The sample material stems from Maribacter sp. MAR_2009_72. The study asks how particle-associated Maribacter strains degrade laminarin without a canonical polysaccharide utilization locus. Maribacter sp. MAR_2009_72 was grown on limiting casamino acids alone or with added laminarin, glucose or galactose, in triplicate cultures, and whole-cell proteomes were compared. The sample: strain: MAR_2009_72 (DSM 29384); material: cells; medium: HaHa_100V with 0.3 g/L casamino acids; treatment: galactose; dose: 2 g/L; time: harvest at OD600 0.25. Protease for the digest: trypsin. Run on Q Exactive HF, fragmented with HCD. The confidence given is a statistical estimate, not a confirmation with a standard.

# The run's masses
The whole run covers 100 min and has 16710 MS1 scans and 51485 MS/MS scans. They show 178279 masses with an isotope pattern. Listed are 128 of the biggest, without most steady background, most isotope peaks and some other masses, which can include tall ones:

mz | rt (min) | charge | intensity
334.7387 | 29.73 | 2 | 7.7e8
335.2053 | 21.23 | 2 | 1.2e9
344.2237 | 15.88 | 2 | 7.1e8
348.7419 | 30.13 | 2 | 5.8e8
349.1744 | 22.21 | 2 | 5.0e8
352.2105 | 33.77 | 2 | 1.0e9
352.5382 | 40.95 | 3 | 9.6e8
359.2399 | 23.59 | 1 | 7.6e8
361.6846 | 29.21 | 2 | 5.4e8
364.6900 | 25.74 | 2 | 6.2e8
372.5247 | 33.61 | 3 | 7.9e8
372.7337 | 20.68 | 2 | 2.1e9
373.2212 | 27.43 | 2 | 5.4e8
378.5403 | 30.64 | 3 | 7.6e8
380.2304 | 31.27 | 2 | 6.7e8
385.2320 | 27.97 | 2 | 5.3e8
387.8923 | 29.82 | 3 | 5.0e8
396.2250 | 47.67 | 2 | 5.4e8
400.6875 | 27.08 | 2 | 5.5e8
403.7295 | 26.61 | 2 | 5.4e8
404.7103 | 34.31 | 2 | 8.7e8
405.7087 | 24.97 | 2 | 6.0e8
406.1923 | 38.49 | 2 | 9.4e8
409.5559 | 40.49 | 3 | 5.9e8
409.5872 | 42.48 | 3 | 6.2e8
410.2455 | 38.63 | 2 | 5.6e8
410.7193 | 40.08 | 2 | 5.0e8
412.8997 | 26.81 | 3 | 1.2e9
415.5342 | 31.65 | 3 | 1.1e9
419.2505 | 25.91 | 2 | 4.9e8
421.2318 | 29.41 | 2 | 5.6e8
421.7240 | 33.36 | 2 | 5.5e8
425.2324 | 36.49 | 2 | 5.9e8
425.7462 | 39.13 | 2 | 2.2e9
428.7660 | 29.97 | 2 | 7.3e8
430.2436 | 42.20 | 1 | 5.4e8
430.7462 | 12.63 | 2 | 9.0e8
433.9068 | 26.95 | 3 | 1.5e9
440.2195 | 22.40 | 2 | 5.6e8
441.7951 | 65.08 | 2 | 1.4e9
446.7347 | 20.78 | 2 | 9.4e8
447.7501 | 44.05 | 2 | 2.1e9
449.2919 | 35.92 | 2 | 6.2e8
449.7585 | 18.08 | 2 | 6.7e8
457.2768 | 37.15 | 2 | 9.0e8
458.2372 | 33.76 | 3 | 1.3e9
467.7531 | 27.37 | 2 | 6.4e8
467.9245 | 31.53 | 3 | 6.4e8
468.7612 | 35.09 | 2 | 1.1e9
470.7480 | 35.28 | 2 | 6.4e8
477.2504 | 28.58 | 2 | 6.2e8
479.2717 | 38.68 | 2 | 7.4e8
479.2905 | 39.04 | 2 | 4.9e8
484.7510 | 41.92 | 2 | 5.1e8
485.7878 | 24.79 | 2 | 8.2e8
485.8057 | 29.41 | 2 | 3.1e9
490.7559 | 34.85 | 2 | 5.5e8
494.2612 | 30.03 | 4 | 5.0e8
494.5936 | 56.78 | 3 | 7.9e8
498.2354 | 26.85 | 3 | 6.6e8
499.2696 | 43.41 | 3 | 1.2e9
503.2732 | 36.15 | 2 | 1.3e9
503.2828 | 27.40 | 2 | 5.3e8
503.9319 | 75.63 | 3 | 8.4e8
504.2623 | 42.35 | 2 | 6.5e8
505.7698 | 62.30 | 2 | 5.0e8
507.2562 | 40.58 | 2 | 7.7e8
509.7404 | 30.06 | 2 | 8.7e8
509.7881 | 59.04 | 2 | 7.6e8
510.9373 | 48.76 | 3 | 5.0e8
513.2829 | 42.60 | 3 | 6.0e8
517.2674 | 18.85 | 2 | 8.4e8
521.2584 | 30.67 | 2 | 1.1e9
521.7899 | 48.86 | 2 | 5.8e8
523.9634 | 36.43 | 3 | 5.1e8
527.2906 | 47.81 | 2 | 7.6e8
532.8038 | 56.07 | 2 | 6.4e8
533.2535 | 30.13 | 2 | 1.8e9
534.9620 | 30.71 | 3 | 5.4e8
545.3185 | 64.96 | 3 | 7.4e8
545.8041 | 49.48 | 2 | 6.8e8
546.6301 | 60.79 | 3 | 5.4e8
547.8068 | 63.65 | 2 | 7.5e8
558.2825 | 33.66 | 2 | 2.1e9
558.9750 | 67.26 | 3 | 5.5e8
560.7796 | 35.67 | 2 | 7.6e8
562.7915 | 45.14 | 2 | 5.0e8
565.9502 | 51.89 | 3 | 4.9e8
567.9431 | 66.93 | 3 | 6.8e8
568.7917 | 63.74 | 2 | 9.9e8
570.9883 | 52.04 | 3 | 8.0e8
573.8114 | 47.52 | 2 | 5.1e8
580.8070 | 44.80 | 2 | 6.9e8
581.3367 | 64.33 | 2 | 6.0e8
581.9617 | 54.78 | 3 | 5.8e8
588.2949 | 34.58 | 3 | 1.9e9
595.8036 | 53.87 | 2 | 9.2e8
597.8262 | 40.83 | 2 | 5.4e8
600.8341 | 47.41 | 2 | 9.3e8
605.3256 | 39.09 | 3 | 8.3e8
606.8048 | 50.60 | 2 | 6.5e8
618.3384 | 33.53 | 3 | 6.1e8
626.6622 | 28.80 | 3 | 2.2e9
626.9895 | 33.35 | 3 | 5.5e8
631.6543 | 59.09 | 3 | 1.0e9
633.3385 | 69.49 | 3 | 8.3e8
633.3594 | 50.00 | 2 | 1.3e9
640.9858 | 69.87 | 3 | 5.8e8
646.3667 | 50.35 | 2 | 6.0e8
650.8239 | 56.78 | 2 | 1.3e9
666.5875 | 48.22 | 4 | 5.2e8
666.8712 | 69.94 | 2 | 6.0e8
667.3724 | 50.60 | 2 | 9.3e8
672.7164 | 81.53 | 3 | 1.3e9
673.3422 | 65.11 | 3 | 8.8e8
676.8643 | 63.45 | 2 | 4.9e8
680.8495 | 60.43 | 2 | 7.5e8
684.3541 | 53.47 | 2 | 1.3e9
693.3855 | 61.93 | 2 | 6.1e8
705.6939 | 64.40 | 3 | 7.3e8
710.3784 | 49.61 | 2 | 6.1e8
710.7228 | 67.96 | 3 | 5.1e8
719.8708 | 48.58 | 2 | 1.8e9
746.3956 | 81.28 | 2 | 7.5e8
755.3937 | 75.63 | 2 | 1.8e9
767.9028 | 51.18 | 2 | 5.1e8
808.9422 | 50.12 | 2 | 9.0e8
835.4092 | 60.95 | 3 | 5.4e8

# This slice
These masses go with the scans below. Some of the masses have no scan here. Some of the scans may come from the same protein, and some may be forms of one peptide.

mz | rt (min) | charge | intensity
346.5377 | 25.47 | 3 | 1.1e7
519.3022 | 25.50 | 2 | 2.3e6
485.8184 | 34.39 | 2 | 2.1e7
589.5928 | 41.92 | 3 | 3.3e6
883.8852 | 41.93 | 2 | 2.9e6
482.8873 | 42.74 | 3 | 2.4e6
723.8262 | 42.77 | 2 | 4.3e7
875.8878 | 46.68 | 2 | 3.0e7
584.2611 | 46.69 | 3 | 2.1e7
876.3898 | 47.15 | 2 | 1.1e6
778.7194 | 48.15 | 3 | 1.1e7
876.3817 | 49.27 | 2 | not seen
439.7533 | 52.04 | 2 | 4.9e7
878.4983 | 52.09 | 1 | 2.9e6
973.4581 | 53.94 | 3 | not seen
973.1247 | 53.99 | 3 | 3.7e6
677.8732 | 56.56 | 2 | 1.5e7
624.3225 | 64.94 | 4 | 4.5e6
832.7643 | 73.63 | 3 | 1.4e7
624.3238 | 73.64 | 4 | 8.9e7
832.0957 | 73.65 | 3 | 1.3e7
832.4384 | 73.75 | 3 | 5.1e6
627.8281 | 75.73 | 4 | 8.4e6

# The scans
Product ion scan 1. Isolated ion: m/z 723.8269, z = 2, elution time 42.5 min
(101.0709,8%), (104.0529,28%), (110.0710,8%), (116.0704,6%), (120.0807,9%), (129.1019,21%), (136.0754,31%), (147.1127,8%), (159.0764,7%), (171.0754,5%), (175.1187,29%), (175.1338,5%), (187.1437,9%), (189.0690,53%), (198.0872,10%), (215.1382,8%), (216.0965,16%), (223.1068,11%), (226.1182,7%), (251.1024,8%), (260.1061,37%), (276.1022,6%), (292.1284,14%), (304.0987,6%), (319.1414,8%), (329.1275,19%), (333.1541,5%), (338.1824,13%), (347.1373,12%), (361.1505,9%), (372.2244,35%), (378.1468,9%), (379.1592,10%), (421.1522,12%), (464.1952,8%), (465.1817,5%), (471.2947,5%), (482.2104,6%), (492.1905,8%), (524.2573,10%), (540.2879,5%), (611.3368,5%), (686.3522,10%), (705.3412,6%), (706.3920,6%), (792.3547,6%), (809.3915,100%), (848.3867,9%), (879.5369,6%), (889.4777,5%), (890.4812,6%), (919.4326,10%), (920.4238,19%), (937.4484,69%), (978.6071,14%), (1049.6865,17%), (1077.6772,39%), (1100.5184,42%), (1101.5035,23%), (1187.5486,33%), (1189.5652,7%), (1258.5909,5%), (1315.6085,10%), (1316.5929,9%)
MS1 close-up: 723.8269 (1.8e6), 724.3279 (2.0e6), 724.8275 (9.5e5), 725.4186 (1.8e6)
Call: MGASYQSPTWYR (0.99)
Ions assigned:
(101.0709,8%) Imm-Q, (104.0529,28%) Imm-M, (110.0710,8%) n/a, (116.0704,6%) n/a, (120.0807,9%) n/a, (129.1019,21%) n/a, (136.0754,31%) Imm-Y, (147.1127,8%) n/a, (159.0764,7%) int. AS, (171.0754,5%) n/a, (175.1187,29%) y1, (175.1338,5%) n/a, (187.1437,9%) n/a, (189.0690,53%) b2, (198.0872,10%) int. QS-H2O, (215.1382,8%) n/a, (216.0965,16%) int. QS, (223.1068,11%) int. SY-CO, (226.1182,7%) n/a, (251.1024,8%) int. SY, (260.1061,37%) b3, (276.1022,6%) n/a, (292.1284,14%) int. YQ, (304.0987,6%) n/a, (319.1414,8%) a4, (329.1275,19%) b4-H2O, (333.1541,5%) n/a, (338.1824,13%) y2, (347.1373,12%) b4, (361.1505,9%) int. SYQ-H2O, (372.2244,35%) n/a, (378.1468,9%) n/a, (379.1592,10%) int. SYQ, (421.1522,12%) n/a, (464.1952,8%) n/a, (465.1817,5%) n/a, (471.2947,5%) n/a, (482.2104,6%) n/a, (492.1905,8%) b5-H2O, (524.2573,10%) y3, (540.2879,5%) n/a, (611.3368,5%) n/a, (686.3522,10%) n/a, (705.3412,6%) y5-NH3, (706.3920,6%) n/a, (792.3547,6%) n/a, (809.3915,100%) y6, (848.3867,9%) n/a, (879.5369,6%) n/a, (889.4777,5%) n/a, (890.4812,6%) n/a, (919.4326,10%) y7-H2O, (920.4238,19%) y7-NH3, (937.4484,69%) y7, (978.6071,14%) n/a, (1049.6865,17%) n/a, (1077.6772,39%) n/a, (1100.5184,42%) y8, (1101.5035,23%) n/a, (1187.5486,33%) y9, (1189.5652,7%) n/a, (1258.5909,5%) y10, (1315.6085,10%) y11, (1316.5929,9%) n/a

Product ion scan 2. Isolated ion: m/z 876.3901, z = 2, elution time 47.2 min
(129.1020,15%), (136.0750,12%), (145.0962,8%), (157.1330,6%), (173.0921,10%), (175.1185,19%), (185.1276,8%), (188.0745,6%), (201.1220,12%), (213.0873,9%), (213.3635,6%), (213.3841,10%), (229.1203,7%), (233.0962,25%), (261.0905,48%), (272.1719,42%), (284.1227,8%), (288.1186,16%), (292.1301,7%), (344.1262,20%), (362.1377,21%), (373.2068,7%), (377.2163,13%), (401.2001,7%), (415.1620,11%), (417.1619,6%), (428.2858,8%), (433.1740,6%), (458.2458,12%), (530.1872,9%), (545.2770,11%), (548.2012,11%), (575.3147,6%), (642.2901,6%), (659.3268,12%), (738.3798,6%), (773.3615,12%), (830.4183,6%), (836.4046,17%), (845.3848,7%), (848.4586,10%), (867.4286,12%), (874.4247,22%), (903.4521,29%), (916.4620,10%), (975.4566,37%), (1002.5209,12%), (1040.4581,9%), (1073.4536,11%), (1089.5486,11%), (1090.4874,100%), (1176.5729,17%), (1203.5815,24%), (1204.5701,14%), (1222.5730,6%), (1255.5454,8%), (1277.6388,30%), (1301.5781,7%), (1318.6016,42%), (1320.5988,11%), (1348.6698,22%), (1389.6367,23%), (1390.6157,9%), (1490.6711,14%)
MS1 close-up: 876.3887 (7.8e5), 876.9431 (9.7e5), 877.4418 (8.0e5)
Call: METADIDTTNNSWPR selected as M+1 (0.99)
Ions assigned:
(129.1020,15%) n/a, (136.0750,12%) n/a, (145.0962,8%) int. TA-CO, (157.1330,6%) n/a, (173.0921,10%) int. TA, (175.1185,19%) y1, (185.1276,8%) n/a, (188.0745,6%) n/a, (201.1220,12%) n/a, (213.0873,9%) n/a, (213.3635,6%) n/a, (213.3841,10%) n/a, (229.1203,7%) n/a, (233.0962,25%) a2, (261.0905,48%) b2, (272.1719,42%) y2, (284.1227,8%) n/a, (288.1186,16%) int. TAD, (292.1301,7%) n/a, (344.1262,20%) b3-H2O, (362.1377,21%) b3, (373.2068,7%) n/a, (377.2163,13%) n/a, (401.2001,7%) int. TADI, (415.1620,11%) b4-H2O, (417.1619,6%) int. ETAD, (428.2858,8%) n/a, (433.1740,6%) b4, (458.2458,12%) y3, (530.1872,9%) b5-H2O, (545.2770,11%) y4, (548.2012,11%) b5, (575.3147,6%) n/a, (642.2901,6%) y5-NH3, (659.3268,12%) y5, (738.3798,6%) n/a, (773.3615,12%) y6, (830.4183,6%) n/a, (836.4046,17%) n/a, (845.3848,7%) n/a, (848.4586,10%) n/a, (867.4286,12%) n/a, (874.4247,22%) y7, (903.4521,29%) n/a, (916.4620,10%) n/a, (975.4566,37%) y8, (1002.5209,12%) n/a, (1040.4581,9%) n/a, (1073.4536,11%) y9-NH3, (1089.5486,11%) n/a, (1090.4874,100%) y9, (1176.5729,17%) n/a, (1203.5815,24%) y10, (1204.5701,14%) n/a, (1222.5730,6%) n/a, (1255.5454,8%) n/a, (1277.6388,30%) n/a, (1301.5781,7%) y11-NH3, (1318.6016,42%) y11, (1320.5988,11%) n/a, (1348.6698,22%) n/a, (1389.6367,23%) y12, (1390.6157,9%) n/a, (1490.6711,14%) y13

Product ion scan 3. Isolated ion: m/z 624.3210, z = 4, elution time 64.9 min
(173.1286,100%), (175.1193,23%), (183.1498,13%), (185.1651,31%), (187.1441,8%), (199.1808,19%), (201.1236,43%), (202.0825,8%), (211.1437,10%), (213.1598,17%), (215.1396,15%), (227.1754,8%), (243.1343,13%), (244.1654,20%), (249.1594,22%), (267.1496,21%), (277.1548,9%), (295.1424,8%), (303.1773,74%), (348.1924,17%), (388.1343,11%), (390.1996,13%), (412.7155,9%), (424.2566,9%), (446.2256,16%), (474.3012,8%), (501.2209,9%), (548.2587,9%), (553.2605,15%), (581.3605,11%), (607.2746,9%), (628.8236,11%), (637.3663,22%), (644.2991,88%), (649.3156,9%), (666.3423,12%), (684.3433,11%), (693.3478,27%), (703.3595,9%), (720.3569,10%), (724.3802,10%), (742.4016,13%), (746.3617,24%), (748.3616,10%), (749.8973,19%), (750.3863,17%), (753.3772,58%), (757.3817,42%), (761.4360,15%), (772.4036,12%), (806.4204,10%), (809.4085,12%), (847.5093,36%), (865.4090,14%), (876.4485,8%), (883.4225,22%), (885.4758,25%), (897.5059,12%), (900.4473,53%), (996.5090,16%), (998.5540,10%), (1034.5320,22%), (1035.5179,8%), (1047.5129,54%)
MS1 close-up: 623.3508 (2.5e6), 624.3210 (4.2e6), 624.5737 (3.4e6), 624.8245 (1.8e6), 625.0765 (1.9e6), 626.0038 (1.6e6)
Call: IYKDFDTLIEEELKLPEDQR (0.99)
Ions assigned:
(173.1286,100%) n/a, (175.1193,23%) y1, (183.1498,13%) n/a, (185.1651,31%) n/a, (187.1441,8%) n/a, (199.1808,19%) n/a, (201.1236,43%) n/a, (202.0825,8%) n/a, (211.1437,10%) n/a, (213.1598,17%) n/a, (215.1396,15%) n/a, (227.1754,8%) n/a, (243.1343,13%) n/a, (244.1654,20%) n/a, (249.1594,22%) a2, (267.1496,21%) n/a, (277.1548,9%) b2, (295.1424,8%) n/a, (303.1773,74%) y2, (348.1924,17%) n/a, (388.1343,11%) int. EEE, (390.1996,13%) n/a, (412.7155,9%) n/a, (424.2566,9%) n/a, (446.2256,16%) n/a, (474.3012,8%) n/a, (501.2209,9%) int. IEEE, (548.2587,9%) n/a, (553.2605,15%) n/a, (581.3605,11%) n/a, (607.2746,9%) n/a, (628.8236,11%) y10++, (637.3663,22%) n/a, (644.2991,88%) y5, (649.3156,9%) n/a, (666.3423,12%) n/a, (684.3433,11%) b11++, (693.3478,27%) y11++, (703.3595,9%) n/a, (720.3569,10%) n/a, (724.3802,10%) n/a, (742.4016,13%) n/a, (746.3617,24%) n/a, (748.3616,10%) n/a, (749.8973,19%) y12++, (750.3863,17%) n/a, (753.3772,58%) n/a, (757.3817,42%) y6, (761.4360,15%) n/a, (772.4036,12%) n/a, (806.4204,10%) y13++, (809.4085,12%) n/a, (847.5093,36%) n/a, (865.4090,14%) b7-H2O, (876.4485,8%) n/a, (883.4225,22%) b7, (885.4758,25%) y7, (897.5059,12%) n/a, (900.4473,53%) n/a, (996.5090,16%) b8, (998.5540,10%) y8, (1034.5320,22%) n/a, (1035.5179,8%) n/a, (1047.5129,54%) n/a

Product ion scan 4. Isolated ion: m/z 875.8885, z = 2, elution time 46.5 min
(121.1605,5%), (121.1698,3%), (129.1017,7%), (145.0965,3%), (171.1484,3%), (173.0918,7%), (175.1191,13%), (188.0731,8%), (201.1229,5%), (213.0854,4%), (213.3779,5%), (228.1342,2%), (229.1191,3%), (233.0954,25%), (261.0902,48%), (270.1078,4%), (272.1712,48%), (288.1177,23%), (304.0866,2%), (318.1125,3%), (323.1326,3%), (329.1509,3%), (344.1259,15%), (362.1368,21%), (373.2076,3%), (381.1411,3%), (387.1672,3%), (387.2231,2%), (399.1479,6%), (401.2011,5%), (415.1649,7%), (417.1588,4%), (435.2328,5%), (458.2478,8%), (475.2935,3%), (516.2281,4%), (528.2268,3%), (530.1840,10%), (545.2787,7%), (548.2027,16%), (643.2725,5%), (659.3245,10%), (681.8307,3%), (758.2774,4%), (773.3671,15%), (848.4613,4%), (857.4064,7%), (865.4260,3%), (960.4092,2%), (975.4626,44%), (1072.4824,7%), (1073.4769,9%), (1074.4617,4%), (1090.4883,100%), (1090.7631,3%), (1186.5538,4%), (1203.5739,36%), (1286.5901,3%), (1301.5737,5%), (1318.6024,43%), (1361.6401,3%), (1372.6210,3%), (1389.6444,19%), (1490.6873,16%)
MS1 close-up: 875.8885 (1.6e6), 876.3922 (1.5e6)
Call: METADIDTTNNSWPR (0.99)
Ions assigned:
(121.1605,5%) n/a, (121.1698,3%) n/a, (129.1017,7%) n/a, (145.0965,3%) int. TA-CO, (171.1484,3%) n/a, (173.0918,7%) int. TA, (175.1191,13%) y1, (188.0731,8%) n/a, (201.1229,5%) int. DI-CO, (213.0854,4%) n/a, (213.3779,5%) n/a, (228.1342,2%) n/a, (229.1191,3%) int. DI, (233.0954,25%) a2, (261.0902,48%) b2, (270.1078,4%) int. TAD-H2O, (272.1712,48%) y2, (288.1177,23%) int. TAD, (304.0866,2%) n/a, (318.1125,3%) n/a, (323.1326,3%) n/a, (329.1509,3%) n/a, (344.1259,15%) b3-H2O, (362.1368,21%) b3, (373.2076,3%) n/a, (381.1411,3%) n/a, (387.1672,3%) n/a, (387.2231,2%) n/a, (399.1479,6%) n/a, (401.2011,5%) int. TADI, (415.1649,7%) b4-H2O, (417.1588,4%) int. ETAD, (435.2328,5%) n/a, (458.2478,8%) y3, (475.2935,3%) n/a, (516.2281,4%) n/a, (528.2268,3%) n/a, (530.1840,10%) n/a, (545.2787,7%) y4, (548.2027,16%) b5, (643.2725,5%) b6-H2O, (659.3245,10%) y5, (681.8307,3%) n/a, (758.2774,4%) n/a, (773.3671,15%) y6, (848.4613,4%) n/a, (857.4064,7%) n/a, (865.4260,3%) n/a, (960.4092,2%) n/a, (975.4626,44%) y8, (1072.4824,7%) y9-H2O, (1073.4769,9%) n/a, (1074.4617,4%) n/a, (1090.4883,100%) y9, (1090.7631,3%) n/a, (1186.5538,4%) y10-NH3, (1203.5739,36%) y10, (1286.5901,3%) n/a, (1301.5737,5%) y11-NH3, (1318.6024,43%) y11, (1361.6401,3%) n/a, (1372.6210,3%) y12-NH3, (1389.6444,19%) y12, (1490.6873,16%) y13

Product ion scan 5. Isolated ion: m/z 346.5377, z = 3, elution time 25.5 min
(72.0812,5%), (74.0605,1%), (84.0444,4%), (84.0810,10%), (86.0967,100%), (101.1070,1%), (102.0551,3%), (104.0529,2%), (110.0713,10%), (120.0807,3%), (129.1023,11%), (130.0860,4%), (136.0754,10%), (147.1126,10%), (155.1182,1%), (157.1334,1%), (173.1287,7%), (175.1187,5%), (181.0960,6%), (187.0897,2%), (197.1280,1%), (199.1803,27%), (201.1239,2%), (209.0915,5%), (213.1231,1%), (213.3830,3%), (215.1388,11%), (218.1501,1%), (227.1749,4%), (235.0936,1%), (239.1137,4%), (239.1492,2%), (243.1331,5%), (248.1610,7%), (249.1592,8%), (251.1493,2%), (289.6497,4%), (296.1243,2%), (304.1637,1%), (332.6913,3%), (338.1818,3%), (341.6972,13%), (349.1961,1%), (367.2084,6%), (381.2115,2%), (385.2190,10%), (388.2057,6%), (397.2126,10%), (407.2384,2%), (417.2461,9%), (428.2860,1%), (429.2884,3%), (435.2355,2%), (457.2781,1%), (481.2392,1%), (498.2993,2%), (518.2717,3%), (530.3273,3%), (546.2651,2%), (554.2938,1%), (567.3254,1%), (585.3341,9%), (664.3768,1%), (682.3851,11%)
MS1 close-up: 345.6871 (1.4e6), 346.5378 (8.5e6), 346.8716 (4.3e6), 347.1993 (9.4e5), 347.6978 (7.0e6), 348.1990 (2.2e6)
Call: LIEPSIHTK (0.99)
Ions assigned:
(72.0812,5%) n/a, (74.0605,1%) y1++, (84.0444,4%) Imm-E-H2O, (84.0810,10%) Imm-K-NH3, (86.0967,100%) Imm-L/I, (101.1070,1%) Imm-K, (102.0551,3%) Imm-E, (104.0529,2%) n/a, (110.0713,10%) Imm-H, (120.0807,3%) n/a, (129.1023,11%) y1-H2O, (130.0860,4%) y1-NH3, (136.0754,10%) n/a, (147.1126,10%) y1, (155.1182,1%) n/a, (157.1334,1%) n/a, (173.1287,7%) int. SI-CO, (175.1187,5%) n/a, (181.0960,6%) n/a, (187.0897,2%) n/a, (197.1280,1%) n/a, (199.1803,27%) a2, (201.1239,2%) int. SI, (209.0915,5%) n/a, (213.1231,1%) n/a, (213.3830,3%) n/a, (215.1388,11%) int. IE-CO, (218.1501,1%) n/a, (227.1749,4%) b2, (235.0936,1%) n/a, (239.1137,4%) int. HT, (239.1492,2%) n/a, (243.1331,5%) int. IE, (248.1610,7%) y2, (249.1592,8%) n/a, (251.1493,2%) int. IH, (289.6497,4%) n/a, (296.1243,2%) n/a, (304.1637,1%) n/a, (332.6913,3%) y6-H2O++, (338.1818,3%) int. SIH, (341.6972,13%) y6++, (349.1961,1%) n/a, (367.2084,6%) y3-H2O, (381.2115,2%) n/a, (385.2190,10%) y3, (388.2057,6%) n/a, (397.2126,10%) y7-H2O++, (407.2384,2%) n/a, (417.2461,9%) n/a, (428.2860,1%) n/a, (429.2884,3%) n/a, (435.2355,2%) int. PSIH, (457.2781,1%) n/a, (481.2392,1%) n/a, (498.2993,2%) y4, (518.2717,3%) n/a, (530.3273,3%) n/a, (546.2651,2%) n/a, (554.2938,1%) n/a, (567.3254,1%) y5-H2O, (585.3341,9%) y5, (664.3768,1%) y6-H2O, (682.3851,11%) y6

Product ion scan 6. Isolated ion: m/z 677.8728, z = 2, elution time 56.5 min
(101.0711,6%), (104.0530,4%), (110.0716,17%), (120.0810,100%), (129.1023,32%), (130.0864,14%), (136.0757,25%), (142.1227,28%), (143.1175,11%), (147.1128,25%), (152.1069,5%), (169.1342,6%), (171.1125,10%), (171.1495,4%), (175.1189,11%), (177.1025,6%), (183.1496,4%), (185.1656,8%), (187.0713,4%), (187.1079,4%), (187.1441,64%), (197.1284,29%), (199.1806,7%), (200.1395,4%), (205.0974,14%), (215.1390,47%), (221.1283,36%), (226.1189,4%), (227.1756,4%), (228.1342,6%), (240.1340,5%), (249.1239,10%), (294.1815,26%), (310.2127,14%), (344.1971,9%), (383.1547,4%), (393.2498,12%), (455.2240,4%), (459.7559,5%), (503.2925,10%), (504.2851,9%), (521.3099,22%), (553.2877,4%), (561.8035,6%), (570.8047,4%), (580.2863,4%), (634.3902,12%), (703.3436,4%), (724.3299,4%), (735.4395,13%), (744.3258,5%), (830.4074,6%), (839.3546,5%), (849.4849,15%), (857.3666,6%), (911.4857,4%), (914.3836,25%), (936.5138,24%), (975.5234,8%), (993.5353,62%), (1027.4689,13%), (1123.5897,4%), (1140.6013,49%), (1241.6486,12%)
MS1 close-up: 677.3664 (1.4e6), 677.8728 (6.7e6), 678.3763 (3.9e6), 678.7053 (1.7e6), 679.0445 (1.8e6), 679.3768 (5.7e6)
Call: ITFGSNTIQVFK (0.99)
Ions assigned:
(101.0711,6%) Imm-Q, (104.0530,4%) n/a, (110.0716,17%) n/a, (120.0810,100%) Imm-F, (129.1023,32%) y1-H2O, (130.0864,14%) y1-NH3, (136.0757,25%) n/a, (142.1227,28%) n/a, (143.1175,11%) n/a, (147.1128,25%) y1, (152.1069,5%) n/a, (169.1342,6%) n/a, (171.1125,10%) n/a, (171.1495,4%) n/a, (175.1189,11%) n/a, (177.1025,6%) int. FG-CO, (183.1496,4%) n/a, (185.1656,8%) n/a, (187.0713,4%) n/a, (187.1079,4%) n/a, (187.1441,64%) a2, (197.1284,29%) b2-H2O, (199.1806,7%) n/a, (200.1395,4%) int. QV-CO, (205.0974,14%) int. FG, (215.1390,47%) b2, (221.1283,36%) int. TF-CO, (226.1189,4%) n/a, (227.1756,4%) n/a, (228.1342,6%) int. QV, (240.1340,5%) n/a, (249.1239,10%) int. TF, (294.1815,26%) y2, (310.2127,14%) n/a, (344.1971,9%) b3-H2O, (383.1547,4%) n/a, (393.2498,12%) y3, (455.2240,4%) n/a, (459.7559,5%) y8-H2O++, (503.2925,10%) n/a, (504.2851,9%) y4-NH3, (521.3099,22%) y4, (553.2877,4%) n/a, (561.8035,6%) y10-H2O++, (570.8047,4%) y10++, (580.2863,4%) n/a, (634.3902,12%) y5, (703.3436,4%) b7-H2O, (724.3299,4%) n/a, (735.4395,13%) y6, (744.3258,5%) n/a, (830.4074,6%) n/a, (839.3546,5%) n/a, (849.4849,15%) y7, (857.3666,6%) n/a, (911.4857,4%) n/a, (914.3836,25%) n/a, (936.5138,24%) y8, (975.5234,8%) y9-H2O, (993.5353,62%) y9, (1027.4689,13%) n/a, (1123.5897,4%) y10-NH3, (1140.6013,49%) y10, (1241.6486,12%) y11

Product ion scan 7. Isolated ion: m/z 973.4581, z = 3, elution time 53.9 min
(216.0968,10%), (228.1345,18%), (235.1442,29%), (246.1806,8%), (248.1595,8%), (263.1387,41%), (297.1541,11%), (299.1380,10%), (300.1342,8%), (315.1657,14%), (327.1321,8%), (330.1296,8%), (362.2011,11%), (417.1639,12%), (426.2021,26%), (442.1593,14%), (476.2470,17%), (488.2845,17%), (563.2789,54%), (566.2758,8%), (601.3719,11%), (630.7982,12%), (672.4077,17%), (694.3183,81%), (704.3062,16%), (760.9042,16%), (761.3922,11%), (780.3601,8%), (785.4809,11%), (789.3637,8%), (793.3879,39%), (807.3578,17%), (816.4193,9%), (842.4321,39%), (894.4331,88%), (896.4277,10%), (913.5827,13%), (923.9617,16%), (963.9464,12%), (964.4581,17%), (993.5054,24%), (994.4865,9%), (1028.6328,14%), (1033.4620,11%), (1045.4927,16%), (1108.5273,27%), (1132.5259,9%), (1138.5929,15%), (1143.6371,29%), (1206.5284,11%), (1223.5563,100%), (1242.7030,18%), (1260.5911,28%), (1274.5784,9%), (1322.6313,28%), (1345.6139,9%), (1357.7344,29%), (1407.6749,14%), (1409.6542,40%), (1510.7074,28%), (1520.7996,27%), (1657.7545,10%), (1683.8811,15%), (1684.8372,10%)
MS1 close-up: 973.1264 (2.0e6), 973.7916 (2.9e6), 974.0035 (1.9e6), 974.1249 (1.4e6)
Call: INSLKEMNDSQFTSVDDVTVMSNNTK selected as M+1 (0.99)
Ions assigned:
(216.0968,10%) int. SQ, (228.1345,18%) b2, (235.1442,29%) n/a, (246.1806,8%) n/a, (248.1595,8%) y2, (263.1387,41%) n/a, (297.1541,11%) b3-H2O, (299.1380,10%) n/a, (300.1342,8%) n/a, (315.1657,14%) b3, (327.1321,8%) n/a, (330.1296,8%) int. VDD, (362.2011,11%) y3, (417.1639,12%) int. SVDD, (426.2021,26%) n/a, (442.1593,14%) n/a, (476.2470,17%) y4, (488.2845,17%) n/a, (563.2789,54%) y5, (566.2758,8%) n/a, (601.3719,11%) n/a, (630.7982,12%) b11++, (672.4077,17%) n/a, (694.3183,81%) y6, (704.3062,16%) n/a, (760.9042,16%) n/a, (761.3922,11%) n/a, (780.3601,8%) n/a, (785.4809,11%) n/a, (789.3637,8%) b14-H2O++, (793.3879,39%) y7, (807.3578,17%) n/a, (816.4193,9%) b7, (842.4321,39%) n/a, (894.4331,88%) y8, (896.4277,10%) n/a, (913.5827,13%) n/a, (923.9617,16%) n/a, (963.9464,12%) n/a, (964.4581,17%) n/a, (993.5054,24%) y9, (994.4865,9%) n/a, (1028.6328,14%) n/a, (1033.4620,11%) n/a, (1045.4927,16%) b9, (1108.5273,27%) y10, (1132.5259,9%) b10, (1138.5929,15%) n/a, (1143.6371,29%) n/a, (1206.5284,11%) y11-NH3, (1223.5563,100%) y11, (1242.7030,18%) n/a, (1260.5911,28%) b11, (1274.5784,9%) n/a, (1322.6313,28%) y12, (1345.6139,9%) y24++, (1357.7344,29%) n/a, (1407.6749,14%) b12, (1409.6542,40%) y13, (1510.7074,28%) y14, (1520.7996,27%) n/a, (1657.7545,10%) y15, (1683.8811,15%) n/a, (1684.8372,10%) n/a

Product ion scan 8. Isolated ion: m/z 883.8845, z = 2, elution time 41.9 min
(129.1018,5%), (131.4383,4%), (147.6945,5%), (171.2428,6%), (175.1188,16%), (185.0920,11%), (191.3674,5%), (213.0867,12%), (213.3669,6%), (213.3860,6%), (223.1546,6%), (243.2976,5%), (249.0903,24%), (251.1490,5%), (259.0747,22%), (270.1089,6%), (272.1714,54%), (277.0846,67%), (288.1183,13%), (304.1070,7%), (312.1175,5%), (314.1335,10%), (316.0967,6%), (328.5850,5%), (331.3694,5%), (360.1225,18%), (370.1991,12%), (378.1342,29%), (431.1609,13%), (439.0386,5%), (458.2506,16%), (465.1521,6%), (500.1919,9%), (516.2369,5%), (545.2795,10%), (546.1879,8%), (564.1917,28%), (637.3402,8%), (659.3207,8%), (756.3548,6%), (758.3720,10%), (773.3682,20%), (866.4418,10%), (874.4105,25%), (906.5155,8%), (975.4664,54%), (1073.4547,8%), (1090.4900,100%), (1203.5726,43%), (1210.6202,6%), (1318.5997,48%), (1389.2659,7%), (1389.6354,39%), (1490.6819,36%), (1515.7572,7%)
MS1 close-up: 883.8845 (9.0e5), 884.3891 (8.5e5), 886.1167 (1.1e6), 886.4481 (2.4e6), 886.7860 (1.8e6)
Relative to scan 4, this peptide measures about 15.99 Da heavier. The peaks in common include scan 4's y5, y6, y8, y9, y10, y11, y12 and y13. Moved by the same mass: scan 4's b2 to 277.0846, b3 to 378.1342, b5 to 564.1917.
Call: M[+15.9949]ETADIDTTNNSWPR (0.99)
Ions assigned:
(129.1018,5%) n/a, (131.4383,4%) n/a, (147.6945,5%) n/a, (171.2428,6%) n/a, (175.1188,16%) y1, (185.0920,11%) n/a, (191.3674,5%) n/a, (213.0867,12%) b2-CH4SO, (213.3669,6%) n/a, (213.3860,6%) n/a, (223.1546,6%) n/a, (243.2976,5%) n/a, (249.0903,24%) a2, (251.1490,5%) n/a, (259.0747,22%) b2-H2O, (270.1089,6%) int. TAD-H2O, (272.1714,54%) y2, (277.0846,67%) b2, (288.1183,13%) int. TAD, (304.1070,7%) n/a, (312.1175,5%) n/a, (314.1335,10%) b3-CH4SO, (316.0967,6%) n/a, (328.5850,5%) n/a, (331.3694,5%) n/a, (360.1225,18%) b3-H2O, (370.1991,12%) n/a, (378.1342,29%) b3, (431.1609,13%) b4-H2O, (439.0386,5%) n/a, (458.2506,16%) y3, (465.1521,6%) n/a, (500.1919,9%) n/a, (516.2369,5%) n/a, (545.2795,10%) y4, (546.1879,8%) b5-H2O, (564.1917,28%) b5, (637.3402,8%) n/a, (659.3207,8%) y5, (756.3548,6%) n/a, (758.3720,10%) n/a, (773.3682,20%) y6, (866.4418,10%) n/a, (874.4105,25%) y7, (906.5155,8%) n/a, (975.4664,54%) y8, (1073.4547,8%) y9-NH3, (1090.4900,100%) y9, (1203.5726,43%) y10, (1210.6202,6%) n/a, (1318.5997,48%) y11, (1389.2659,7%) n/a, (1389.6354,39%) y12, (1490.6819,36%) y13, (1515.7572,7%) n/a

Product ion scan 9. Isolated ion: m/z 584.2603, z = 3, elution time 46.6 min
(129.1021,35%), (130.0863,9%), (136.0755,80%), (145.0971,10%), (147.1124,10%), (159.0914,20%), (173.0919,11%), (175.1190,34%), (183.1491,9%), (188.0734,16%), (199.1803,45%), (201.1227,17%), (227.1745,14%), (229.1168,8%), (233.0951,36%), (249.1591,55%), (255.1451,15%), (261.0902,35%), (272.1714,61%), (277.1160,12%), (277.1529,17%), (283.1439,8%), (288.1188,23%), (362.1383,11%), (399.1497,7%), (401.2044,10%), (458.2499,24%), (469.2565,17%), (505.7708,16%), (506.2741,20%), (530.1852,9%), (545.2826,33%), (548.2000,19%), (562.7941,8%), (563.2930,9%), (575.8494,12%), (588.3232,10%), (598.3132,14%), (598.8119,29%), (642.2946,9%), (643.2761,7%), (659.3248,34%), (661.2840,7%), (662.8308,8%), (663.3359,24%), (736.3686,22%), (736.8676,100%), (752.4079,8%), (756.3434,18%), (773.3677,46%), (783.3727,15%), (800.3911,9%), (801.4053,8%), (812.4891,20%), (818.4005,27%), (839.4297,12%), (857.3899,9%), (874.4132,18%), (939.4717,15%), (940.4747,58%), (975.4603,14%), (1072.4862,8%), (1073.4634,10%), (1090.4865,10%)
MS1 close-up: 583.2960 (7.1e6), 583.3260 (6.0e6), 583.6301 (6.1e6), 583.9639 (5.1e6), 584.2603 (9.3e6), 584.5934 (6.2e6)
The same neutral mass as scan 4, at another charge and at about the same time. The peaks in common include scan 4's y1, y2, y3, y4, y5, y6, y8 and y9.
Call: METADIDTTNNSWPR (0.99)
Ions assigned:
(129.1021,35%) n/a, (130.0863,9%) n/a, (136.0755,80%) n/a, (145.0971,10%) n/a, (147.1124,10%) n/a, (159.0914,20%) Imm-W, (173.0919,11%) n/a, (175.1190,34%) y1, (183.1491,9%) n/a, (188.0734,16%) n/a, (199.1803,45%) n/a, (201.1227,17%) n/a, (227.1745,14%) n/a, (229.1168,8%) n/a, (233.0951,36%) a2, (249.1591,55%) n/a, (255.1451,15%) y2-NH3, (261.0902,35%) b2, (272.1714,61%) y2, (277.1160,12%) n/a, (277.1529,17%) n/a, (283.1439,8%) n/a, (288.1188,23%) int. TAD, (362.1383,11%) b3, (399.1497,7%) n/a, (401.2044,10%) int. TADI, (458.2499,24%) y3, (469.2565,17%) n/a, (505.7708,16%) n/a, (506.2741,20%) n/a, (530.1852,9%) b5-H2O, (545.2826,33%) y4, (548.2000,19%) b5, (562.7941,8%) n/a, (563.2930,9%) n/a, (575.8494,12%) n/a, (588.3232,10%) n/a, (598.3132,14%) n/a, (598.8119,29%) n/a, (642.2946,9%) y5-NH3, (643.2761,7%) b6-H2O, (659.3248,34%) y5, (661.2840,7%) b6, (662.8308,8%) n/a, (663.3359,24%) n/a, (736.3686,22%) n/a, (736.8676,100%) n/a, (752.4079,8%) n/a, (756.3434,18%) y6-NH3, (773.3677,46%) y6, (783.3727,15%) n/a, (800.3911,9%) n/a, (801.4053,8%) n/a, (812.4891,20%) n/a, (818.4005,27%) n/a, (839.4297,12%) n/a, (857.3899,9%) y7-NH3, (874.4132,18%) y7, (939.4717,15%) n/a, (940.4747,58%) n/a, (975.4603,14%) y8, (1072.4862,8%) y9-H2O, (1073.4634,10%) y9-NH3, (1090.4865,10%) y9

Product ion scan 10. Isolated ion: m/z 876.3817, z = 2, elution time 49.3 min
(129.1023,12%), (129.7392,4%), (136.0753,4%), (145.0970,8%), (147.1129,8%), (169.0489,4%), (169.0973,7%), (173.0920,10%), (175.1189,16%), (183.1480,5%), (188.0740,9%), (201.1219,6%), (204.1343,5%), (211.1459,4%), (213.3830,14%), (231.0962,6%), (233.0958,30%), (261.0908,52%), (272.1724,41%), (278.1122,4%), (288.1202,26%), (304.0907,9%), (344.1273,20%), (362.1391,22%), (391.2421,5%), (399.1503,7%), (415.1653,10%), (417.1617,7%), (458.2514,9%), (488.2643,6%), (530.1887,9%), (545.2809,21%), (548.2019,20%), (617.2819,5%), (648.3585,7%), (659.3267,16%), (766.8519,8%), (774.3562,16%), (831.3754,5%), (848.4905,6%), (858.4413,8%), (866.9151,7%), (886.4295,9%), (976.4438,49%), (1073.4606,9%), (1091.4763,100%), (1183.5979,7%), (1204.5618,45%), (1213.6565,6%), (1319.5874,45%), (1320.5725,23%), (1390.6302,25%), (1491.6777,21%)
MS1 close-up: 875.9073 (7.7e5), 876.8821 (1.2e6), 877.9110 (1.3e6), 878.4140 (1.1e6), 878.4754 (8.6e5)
Compared with scan 4, the neutral mass is about 0.99 Da heavier. Shared peaks include that scan's b2, b3, b5, y1, y2, y3, y4 and y5. Moved by the same mass: scan 4's y6 to 774.3562, y8 to 976.4438, y9 to 1091.4763, y10 to 1204.5618, y11 to 1319.5874.
Call: METADIDTTN[+0.9840]NSWPR (0.95)
Ions assigned:
(129.1023,12%) n/a, (129.7392,4%) n/a, (136.0753,4%) n/a, (145.0970,8%) int. TA-CO, (147.1129,8%) n/a, (169.0489,4%) n/a, (169.0973,7%) n/a, (173.0920,10%) int. TA, (175.1189,16%) y1, (183.1480,5%) n/a, (188.0740,9%) n/a, (201.1219,6%) n/a, (204.1343,5%) n/a, (211.1459,4%) n/a, (213.3830,14%) n/a, (231.0962,6%) int. ET, (233.0958,30%) a2, (261.0908,52%) b2, (272.1724,41%) y2, (278.1122,4%) n/a, (288.1202,26%) int. TAD, (304.0907,9%) n/a, (344.1273,20%) b3-H2O, (362.1391,22%) b3, (391.2421,5%) n/a, (399.1503,7%) n/a, (415.1653,10%) b4-H2O, (417.1617,7%) int. ETAD, (458.2514,9%) y3, (488.2643,6%) n/a, (530.1887,9%) b5-H2O, (545.2809,21%) y4, (548.2019,20%) b5, (617.2819,5%) n/a, (648.3585,7%) n/a, (659.3267,16%) y5, (766.8519,8%) n/a, (774.3562,16%) y6, (831.3754,5%) n/a, (848.4905,6%) n/a, (858.4413,8%) n/a, (866.9151,7%) n/a, (886.4295,9%) n/a, (976.4438,49%) y8, (1073.4606,9%) y9-H2O, (1091.4763,100%) y9, (1183.5979,7%) n/a, (1204.5618,45%) y10, (1213.6565,6%) n/a, (1319.5874,45%) y11, (1320.5725,23%) n/a, (1390.6302,25%) y12, (1491.6777,21%) y13

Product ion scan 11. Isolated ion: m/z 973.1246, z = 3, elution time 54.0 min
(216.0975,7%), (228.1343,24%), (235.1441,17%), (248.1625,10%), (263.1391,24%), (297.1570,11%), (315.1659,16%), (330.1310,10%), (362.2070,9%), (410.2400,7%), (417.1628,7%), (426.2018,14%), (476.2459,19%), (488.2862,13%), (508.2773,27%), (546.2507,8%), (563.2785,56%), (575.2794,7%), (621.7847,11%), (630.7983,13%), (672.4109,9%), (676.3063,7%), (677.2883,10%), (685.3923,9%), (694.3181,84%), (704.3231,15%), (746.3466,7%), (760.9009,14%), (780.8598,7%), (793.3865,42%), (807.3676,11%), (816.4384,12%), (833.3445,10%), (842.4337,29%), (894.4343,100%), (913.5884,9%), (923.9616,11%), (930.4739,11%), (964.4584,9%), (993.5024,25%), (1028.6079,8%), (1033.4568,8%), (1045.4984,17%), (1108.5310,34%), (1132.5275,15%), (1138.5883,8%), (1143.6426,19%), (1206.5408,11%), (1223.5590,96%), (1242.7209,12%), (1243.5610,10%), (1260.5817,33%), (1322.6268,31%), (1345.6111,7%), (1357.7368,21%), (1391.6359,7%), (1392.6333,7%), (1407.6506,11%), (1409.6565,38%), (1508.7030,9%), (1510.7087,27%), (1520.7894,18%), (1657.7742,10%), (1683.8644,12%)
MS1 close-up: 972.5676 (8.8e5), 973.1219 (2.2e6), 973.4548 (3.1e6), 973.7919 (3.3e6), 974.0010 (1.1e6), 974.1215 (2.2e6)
Call: INSLKEMNDSQFTSVDDVTVMSNNTK (0.99)
Ions assigned:
(216.0975,7%) int. SQ, (228.1343,24%) b2, (235.1441,17%) n/a, (248.1625,10%) y2, (263.1391,24%) n/a, (297.1570,11%) b3-H2O, (315.1659,16%) b3, (330.1310,10%) int. VDD, (362.2070,9%) y3, (410.2400,7%) b4-H2O, (417.1628,7%) int. SVDD, (426.2018,14%) n/a, (476.2459,19%) y4, (488.2862,13%) n/a, (508.2773,27%) n/a, (546.2507,8%) y5-NH3, (563.2785,56%) y5, (575.2794,7%) n/a, (621.7847,11%) n/a, (630.7983,13%) b11++, (672.4109,9%) n/a, (676.3063,7%) y6-H2O, (677.2883,10%) y6-NH3, (685.3923,9%) b6, (694.3181,84%) y6, (704.3231,15%) n/a, (746.3466,7%) b13-NH3++, (760.9009,14%) n/a, (780.8598,7%) n/a, (793.3865,42%) y7, (807.3676,11%) n/a, (816.4384,12%) n/a, (833.3445,10%) n/a, (842.4337,29%) n/a, (894.4343,100%) y8, (913.5884,9%) n/a, (923.9616,11%) n/a, (930.4739,11%) b8, (964.4584,9%) n/a, (993.5024,25%) y9, (1028.6079,8%) n/a, (1033.4568,8%) n/a, (1045.4984,17%) b9, (1108.5310,34%) y10, (1132.5275,15%) b10, (1138.5883,8%) n/a, (1143.6426,19%) n/a, (1206.5408,11%) y11-NH3, (1223.5590,96%) y11, (1242.7209,12%) n/a, (1243.5610,10%) b11-NH3, (1260.5817,33%) b11, (1322.6268,31%) y12, (1345.6111,7%) y24++, (1357.7368,21%) n/a, (1391.6359,7%) y13-H2O, (1392.6333,7%) y13-NH3, (1407.6506,11%) b12, (1409.6565,38%) y13, (1508.7030,9%) b13, (1510.7087,27%) y14, (1520.7894,18%) n/a, (1657.7742,10%) y15, (1683.8644,12%) n/a

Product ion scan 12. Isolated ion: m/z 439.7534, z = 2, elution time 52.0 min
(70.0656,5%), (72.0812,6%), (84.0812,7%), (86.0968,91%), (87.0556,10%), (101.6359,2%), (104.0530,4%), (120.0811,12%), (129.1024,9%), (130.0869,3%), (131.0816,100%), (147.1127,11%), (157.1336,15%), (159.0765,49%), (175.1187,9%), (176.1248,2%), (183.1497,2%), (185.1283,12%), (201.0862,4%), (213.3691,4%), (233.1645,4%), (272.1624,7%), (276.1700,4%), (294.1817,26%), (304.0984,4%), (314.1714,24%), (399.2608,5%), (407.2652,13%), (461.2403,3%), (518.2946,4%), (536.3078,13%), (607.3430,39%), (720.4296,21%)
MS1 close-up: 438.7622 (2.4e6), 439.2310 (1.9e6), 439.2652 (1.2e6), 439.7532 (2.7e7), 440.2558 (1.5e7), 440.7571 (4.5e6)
Call: SALAEIFK (0.99)
Ions assigned:
(70.0656,5%) n/a, (72.0812,6%) n/a, (84.0812,7%) Imm-K-NH3, (86.0968,91%) Imm-L/I, (87.0556,10%) n/a, (101.6359,2%) n/a, (104.0530,4%) n/a, (120.0811,12%) Imm-F, (129.1024,9%) y1-H2O, (130.0869,3%) y1-NH3, (131.0816,100%) a2, (147.1127,11%) y1, (157.1336,15%) int. AL-CO, (159.0765,49%) b2, (175.1187,9%) n/a, (176.1248,2%) n/a, (183.1497,2%) n/a, (185.1283,12%) int. AL, (201.0862,4%) int. AE, (213.3691,4%) n/a, (233.1645,4%) n/a, (272.1624,7%) b3, (276.1700,4%) y2-H2O, (294.1817,26%) y2, (304.0984,4%) n/a, (314.1714,24%) int. LAE, (399.2608,5%) n/a, (407.2652,13%) y3, (461.2403,3%) int. AEIF, (518.2946,4%) y4-H2O, (536.3078,13%) y4, (607.3430,39%) y5, (720.4296,21%) y6

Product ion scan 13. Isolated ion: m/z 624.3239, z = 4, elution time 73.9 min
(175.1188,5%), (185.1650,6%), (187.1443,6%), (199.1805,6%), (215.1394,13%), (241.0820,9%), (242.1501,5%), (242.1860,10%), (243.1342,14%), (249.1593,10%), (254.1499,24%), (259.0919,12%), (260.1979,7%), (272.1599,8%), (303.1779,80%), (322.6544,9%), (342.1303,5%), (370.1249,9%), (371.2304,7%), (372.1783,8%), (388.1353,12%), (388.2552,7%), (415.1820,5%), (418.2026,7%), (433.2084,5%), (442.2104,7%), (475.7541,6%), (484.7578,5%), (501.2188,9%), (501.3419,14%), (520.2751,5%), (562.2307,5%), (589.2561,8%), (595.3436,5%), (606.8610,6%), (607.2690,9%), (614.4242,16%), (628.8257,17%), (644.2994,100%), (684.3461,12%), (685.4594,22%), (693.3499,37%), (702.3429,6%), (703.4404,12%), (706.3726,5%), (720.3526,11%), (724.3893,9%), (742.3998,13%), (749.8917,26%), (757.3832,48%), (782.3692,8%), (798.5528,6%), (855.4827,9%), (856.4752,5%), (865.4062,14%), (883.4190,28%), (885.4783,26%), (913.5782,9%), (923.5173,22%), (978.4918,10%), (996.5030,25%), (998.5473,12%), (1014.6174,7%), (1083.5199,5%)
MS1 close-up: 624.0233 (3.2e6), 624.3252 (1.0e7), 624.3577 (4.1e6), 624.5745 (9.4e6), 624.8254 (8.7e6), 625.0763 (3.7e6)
Same precursor as scan 3, but 9 min later. The peaks in common include scan 3's y1, y2, y5, y6, y7, y10++, y11++ and y12++.
Call: IYKDFDTLIEEELKLPEDQR (0.99)
Ions assigned:
(175.1188,5%) y1, (185.1650,6%) n/a, (187.1443,6%) int. TL-CO, (199.1805,6%) n/a, (215.1394,13%) int. TL, (241.0820,9%) int. EE-H2O, (242.1501,5%) n/a, (242.1860,10%) int. LK, (243.1342,14%) int. IE, (249.1593,10%) a2, (254.1499,24%) n/a, (259.0919,12%) int. EE, (260.1979,7%) n/a, (272.1599,8%) n/a, (303.1779,80%) y2, (322.6544,9%) y5++, (342.1303,5%) int. PED, (370.1249,9%) int. EEE-H2O, (371.2304,7%) int. ELK, (372.1783,8%) int. IEE, (388.1353,12%) int. EEE, (388.2552,7%) n/a, (415.1820,5%) n/a, (418.2026,7%) y3, (433.2084,5%) b7-H2O++, (442.2104,7%) b7++, (475.7541,6%) n/a, (484.7578,5%) n/a, (501.2188,9%) int. IEEE, (501.3419,14%) n/a, (520.2751,5%) b4, (562.2307,5%) n/a, (589.2561,8%) n/a, (595.3436,5%) n/a, (606.8610,6%) n/a, (607.2690,9%) n/a, (614.4242,16%) n/a, (628.8257,17%) y10++, (644.2994,100%) y5, (684.3461,12%) b11++, (685.4594,22%) n/a, (693.3499,37%) y11++, (702.3429,6%) n/a, (703.4404,12%) n/a, (706.3726,5%) n/a, (720.3526,11%) n/a, (724.3893,9%) n/a, (742.3998,13%) n/a, (749.8917,26%) y12++, (757.3832,48%) y6, (782.3692,8%) b6, (798.5528,6%) n/a, (855.4827,9%) n/a, (856.4752,5%) n/a, (865.4062,14%) b7-H2O, (883.4190,28%) b7, (885.4783,26%) y7, (913.5782,9%) n/a, (923.5173,22%) n/a, (978.4918,10%) b8-H2O, (996.5030,25%) b8, (998.5473,12%) n/a, (1014.6174,7%) n/a, (1083.5199,5%) n/a

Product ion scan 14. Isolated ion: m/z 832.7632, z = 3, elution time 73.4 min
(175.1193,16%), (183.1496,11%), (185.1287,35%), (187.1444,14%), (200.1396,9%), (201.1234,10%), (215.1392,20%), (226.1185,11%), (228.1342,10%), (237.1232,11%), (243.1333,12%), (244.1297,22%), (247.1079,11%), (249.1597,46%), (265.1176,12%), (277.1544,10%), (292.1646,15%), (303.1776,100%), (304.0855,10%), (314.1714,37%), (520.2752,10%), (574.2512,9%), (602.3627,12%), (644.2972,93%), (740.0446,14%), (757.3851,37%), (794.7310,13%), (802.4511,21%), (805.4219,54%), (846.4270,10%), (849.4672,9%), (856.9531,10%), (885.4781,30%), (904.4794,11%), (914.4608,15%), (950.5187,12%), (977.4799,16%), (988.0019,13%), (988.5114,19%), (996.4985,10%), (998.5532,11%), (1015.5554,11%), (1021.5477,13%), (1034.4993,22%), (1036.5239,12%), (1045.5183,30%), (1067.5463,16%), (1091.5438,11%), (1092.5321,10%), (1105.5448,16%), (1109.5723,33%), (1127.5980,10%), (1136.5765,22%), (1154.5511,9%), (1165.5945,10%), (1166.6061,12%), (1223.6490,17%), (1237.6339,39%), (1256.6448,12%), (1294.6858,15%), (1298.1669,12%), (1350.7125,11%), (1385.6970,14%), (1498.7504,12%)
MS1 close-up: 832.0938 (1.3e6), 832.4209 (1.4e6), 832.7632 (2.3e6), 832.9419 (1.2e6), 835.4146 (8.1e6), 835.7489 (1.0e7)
Call: IYKDFDTLIEEELKLPEDQR selected as M+2 (0.99)
Ions assigned:
(175.1193,16%) y1, (183.1496,11%) n/a, (185.1287,35%) n/a, (187.1444,14%) int. TL-CO, (200.1396,9%) n/a, (201.1234,10%) n/a, (215.1392,20%) int. TL, (226.1185,11%) n/a, (228.1342,10%) n/a, (237.1232,11%) n/a, (243.1333,12%) int. IE, (244.1297,22%) int. KD, (247.1079,11%) n/a, (249.1597,46%) a2, (265.1176,12%) y4-H2O++, (277.1544,10%) b2, (292.1646,15%) int. YK, (303.1776,100%) y2, (304.0855,10%) n/a, (314.1714,37%) n/a, (520.2752,10%) b4, (574.2512,9%) n/a, (602.3627,12%) n/a, (644.2972,93%) y5, (740.0446,14%) y18+++, (757.3851,37%) y6, (794.7310,13%) n/a, (802.4511,21%) n/a, (805.4219,54%) n/a, (846.4270,10%) n/a, (849.4672,9%) n/a, (856.9531,10%) y14++, (885.4781,30%) y7, (904.4794,11%) n/a, (914.4608,15%) y15++, (950.5187,12%) n/a, (977.4799,16%) n/a, (988.0019,13%) y16++, (988.5114,19%) y16++ isotope, (996.4985,10%) b8, (998.5532,11%) y8, (1015.5554,11%) n/a, (1021.5477,13%) n/a, (1034.4993,22%) n/a, (1036.5239,12%) y17-H2O++, (1045.5183,30%) y17++, (1067.5463,16%) n/a, (1091.5438,11%) n/a, (1092.5321,10%) n/a, (1105.5448,16%) n/a, (1109.5723,33%) b9, (1127.5980,10%) y9, (1136.5765,22%) n/a, (1154.5511,9%) n/a, (1165.5945,10%) n/a, (1166.6061,12%) n/a, (1223.6490,17%) n/a, (1237.6339,39%) n/a, (1256.6448,12%) y10, (1294.6858,15%) n/a, (1298.1669,12%) n/a, (1350.7125,11%) n/a, (1385.6970,14%) y11, (1498.7504,12%) y12

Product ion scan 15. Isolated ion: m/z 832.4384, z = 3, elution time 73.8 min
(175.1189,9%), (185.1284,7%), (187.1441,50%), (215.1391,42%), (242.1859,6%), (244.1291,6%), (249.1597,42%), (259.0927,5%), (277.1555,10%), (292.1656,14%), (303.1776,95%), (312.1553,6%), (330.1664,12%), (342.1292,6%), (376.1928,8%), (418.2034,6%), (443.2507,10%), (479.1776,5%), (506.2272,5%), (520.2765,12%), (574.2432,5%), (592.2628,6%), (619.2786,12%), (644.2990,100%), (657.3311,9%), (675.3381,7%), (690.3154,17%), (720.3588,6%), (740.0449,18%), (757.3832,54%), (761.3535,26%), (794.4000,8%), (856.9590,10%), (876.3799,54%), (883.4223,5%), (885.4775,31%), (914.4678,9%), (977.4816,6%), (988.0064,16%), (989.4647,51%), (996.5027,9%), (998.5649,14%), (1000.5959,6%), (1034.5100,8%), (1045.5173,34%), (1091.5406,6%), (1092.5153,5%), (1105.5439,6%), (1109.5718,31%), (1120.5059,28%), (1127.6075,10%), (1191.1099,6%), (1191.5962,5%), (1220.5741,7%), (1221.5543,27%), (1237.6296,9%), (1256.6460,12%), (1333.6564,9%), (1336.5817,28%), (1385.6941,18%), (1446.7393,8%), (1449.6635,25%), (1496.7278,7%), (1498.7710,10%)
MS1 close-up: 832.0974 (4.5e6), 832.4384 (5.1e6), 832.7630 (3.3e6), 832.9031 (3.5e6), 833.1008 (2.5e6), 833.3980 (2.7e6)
Call: IYKDFDTLIEEELKLPEDQR selected as M+1 (0.90)
Ions assigned:
(175.1189,9%) y1, (185.1284,7%) n/a, (187.1441,50%) int. TL-CO, (215.1391,42%) int. TL, (242.1859,6%) int. LK, (244.1291,6%) int. KD, (249.1597,42%) a2, (259.0927,5%) int. EE, (277.1555,10%) b2, (292.1656,14%) int. YK, (303.1776,95%) y2, (312.1553,6%) int. DTL-H2O, (330.1664,12%) int. DTL, (342.1292,6%) int. PED, (376.1928,8%) n/a, (418.2034,6%) y3, (443.2507,10%) int. DTLI, (479.1776,5%) int. DFDT, (506.2272,5%) int. KDFD, (520.2765,12%) b4, (574.2432,5%) n/a, (592.2628,6%) n/a, (619.2786,12%) n/a, (644.2990,100%) y5, (657.3311,9%) n/a, (675.3381,7%) b11-H2O++, (690.3154,17%) n/a, (720.3588,6%) n/a, (740.0449,18%) y18+++, (757.3832,54%) y6, (761.3535,26%) n/a, (794.4000,8%) y19+++, (856.9590,10%) y14++, (876.3799,54%) n/a, (883.4223,5%) b7, (885.4775,31%) y7, (914.4678,9%) y15++, (977.4816,6%) n/a, (988.0064,16%) y16++, (989.4647,51%) n/a, (996.5027,9%) b8, (998.5649,14%) y8, (1000.5959,6%) n/a, (1034.5100,8%) n/a, (1045.5173,34%) y17++, (1091.5406,6%) n/a, (1092.5153,5%) n/a, (1105.5439,6%) n/a, (1109.5718,31%) n/a, (1120.5059,28%) n/a, (1127.6075,10%) y9, (1191.1099,6%) y19++, (1191.5962,5%) n/a, (1220.5741,7%) n/a, (1221.5543,27%) n/a, (1237.6296,9%) n/a, (1256.6460,12%) y10, (1333.6564,9%) n/a, (1336.5817,28%) n/a, (1385.6941,18%) y11, (1446.7393,8%) n/a, (1449.6635,25%) n/a, (1496.7278,7%) b12, (1498.7710,10%) y12

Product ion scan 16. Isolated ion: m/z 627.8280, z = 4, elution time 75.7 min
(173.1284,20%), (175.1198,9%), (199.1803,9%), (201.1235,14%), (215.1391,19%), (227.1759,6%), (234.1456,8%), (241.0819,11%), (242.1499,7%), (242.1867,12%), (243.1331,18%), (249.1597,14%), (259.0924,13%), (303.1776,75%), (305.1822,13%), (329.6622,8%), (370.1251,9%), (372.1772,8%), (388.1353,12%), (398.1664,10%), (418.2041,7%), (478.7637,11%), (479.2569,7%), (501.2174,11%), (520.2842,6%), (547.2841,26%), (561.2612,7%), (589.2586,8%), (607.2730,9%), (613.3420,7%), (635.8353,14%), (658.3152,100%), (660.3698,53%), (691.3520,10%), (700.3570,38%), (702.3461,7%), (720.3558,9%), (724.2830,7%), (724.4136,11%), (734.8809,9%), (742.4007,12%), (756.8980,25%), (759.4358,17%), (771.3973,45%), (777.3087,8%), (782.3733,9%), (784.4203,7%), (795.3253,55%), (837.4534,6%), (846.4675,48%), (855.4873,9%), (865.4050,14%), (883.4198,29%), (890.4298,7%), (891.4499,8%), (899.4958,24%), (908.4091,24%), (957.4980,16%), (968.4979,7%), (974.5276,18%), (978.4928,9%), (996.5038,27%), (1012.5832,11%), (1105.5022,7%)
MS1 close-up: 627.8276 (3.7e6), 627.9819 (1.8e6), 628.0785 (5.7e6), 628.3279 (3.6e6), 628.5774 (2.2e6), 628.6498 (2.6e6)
Relative to scan 13, the neutral mass is about 14.02 Da heavier. Recurring here: scan 13's b6, b7, b8, y1, y2 and y3. Shifted by that mass, divided by the ion's charge: scan 13's y5 to 658.3152, y5++ to 329.6622, y6 to 771.3973, y7 to 899.4958, y10++ to 635.8353.
Call: IYKDFDTLIEEELKLPE[+14.0157]DQR (0.90)
Ions assigned:
(173.1284,20%) n/a, (175.1198,9%) y1, (199.1803,9%) int. LI-CO, (201.1235,14%) n/a, (215.1391,19%) int. TL, (227.1759,6%) int. LI, (234.1456,8%) n/a, (241.0819,11%) int. EE-H2O, (242.1499,7%) n/a, (242.1867,12%) int. LK, (243.1331,18%) int. IE, (249.1597,14%) a2, (259.0924,13%) int. EE, (303.1776,75%) y2, (305.1822,13%) n/a, (329.6622,8%) y5++, (370.1251,9%) int. EEE-H2O, (372.1772,8%) int. IEE, (388.1353,12%) int. EEE, (398.1664,10%) n/a, (418.2041,7%) y3, (478.7637,11%) n/a, (479.2569,7%) n/a, (501.2174,11%) int. IEEE, (520.2842,6%) n/a, (547.2841,26%) n/a, (561.2612,7%) y4, (589.2586,8%) n/a, (607.2730,9%) n/a, (613.3420,7%) n/a, (635.8353,14%) y10++, (658.3152,100%) y5, (660.3698,53%) n/a, (691.3520,10%) y11-H2O++, (700.3570,38%) y11++, (702.3461,7%) n/a, (720.3558,9%) n/a, (724.2830,7%) n/a, (724.4136,11%) n/a, (734.8809,9%) n/a, (742.4007,12%) n/a, (756.8980,25%) y12++, (759.4358,17%) n/a, (771.3973,45%) y6, (777.3087,8%) n/a, (782.3733,9%) b6, (784.4203,7%) n/a, (795.3253,55%) n/a, (837.4534,6%) n/a, (846.4675,48%) n/a, (855.4873,9%) n/a, (865.4050,14%) b7-H2O, (883.4198,29%) b7, (890.4298,7%) n/a, (891.4499,8%) n/a, (899.4958,24%) y7, (908.4091,24%) n/a, (957.4980,16%) n/a, (968.4979,7%) n/a, (974.5276,18%) b16++, (978.4928,9%) b8-H2O, (996.5038,27%) b8, (1012.5832,11%) y8, (1105.5022,7%) n/a

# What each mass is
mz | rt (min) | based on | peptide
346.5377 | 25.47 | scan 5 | LIEPSIHTK
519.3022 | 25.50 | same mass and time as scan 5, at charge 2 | LIEPSIHTK
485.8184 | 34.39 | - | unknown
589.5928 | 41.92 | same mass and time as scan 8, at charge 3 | M[+15.9949]ETADIDTTNNSWPR
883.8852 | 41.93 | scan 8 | M[+15.9949]ETADIDTTNNSWPR
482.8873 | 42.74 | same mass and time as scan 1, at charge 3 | MGASYQSPTWYR
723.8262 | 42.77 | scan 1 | MGASYQSPTWYR
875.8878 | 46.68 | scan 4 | METADIDTTNNSWPR
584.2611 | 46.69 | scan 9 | METADIDTTNNSWPR
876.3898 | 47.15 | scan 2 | METADIDTTNNSWPR selected as M+1
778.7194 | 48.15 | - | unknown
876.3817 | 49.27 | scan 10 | METADIDTTN[+0.9840]NSWPR
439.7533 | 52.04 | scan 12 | SALAEIFK
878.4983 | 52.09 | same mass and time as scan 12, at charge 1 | SALAEIFK
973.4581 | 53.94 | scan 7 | INSLKEMNDSQFTSVDDVTVMSNNTK selected as M+1
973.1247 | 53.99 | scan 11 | INSLKEMNDSQFTSVDDVTVMSNNTK
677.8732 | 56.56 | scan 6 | ITFGSNTIQVFK
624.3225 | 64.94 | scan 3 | IYKDFDTLIEEELKLPEDQR
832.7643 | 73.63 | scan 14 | IYKDFDTLIEEELKLPEDQR selected as M+2
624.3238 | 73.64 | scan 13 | IYKDFDTLIEEELKLPEDQR
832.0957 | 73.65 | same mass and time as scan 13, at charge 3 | IYKDFDTLIEEELKLPEDQR
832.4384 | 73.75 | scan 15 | IYKDFDTLIEEELKLPEDQR selected as M+1
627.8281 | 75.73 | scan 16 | IYKDFDTLIEEELKLPE[+14.0157]DQR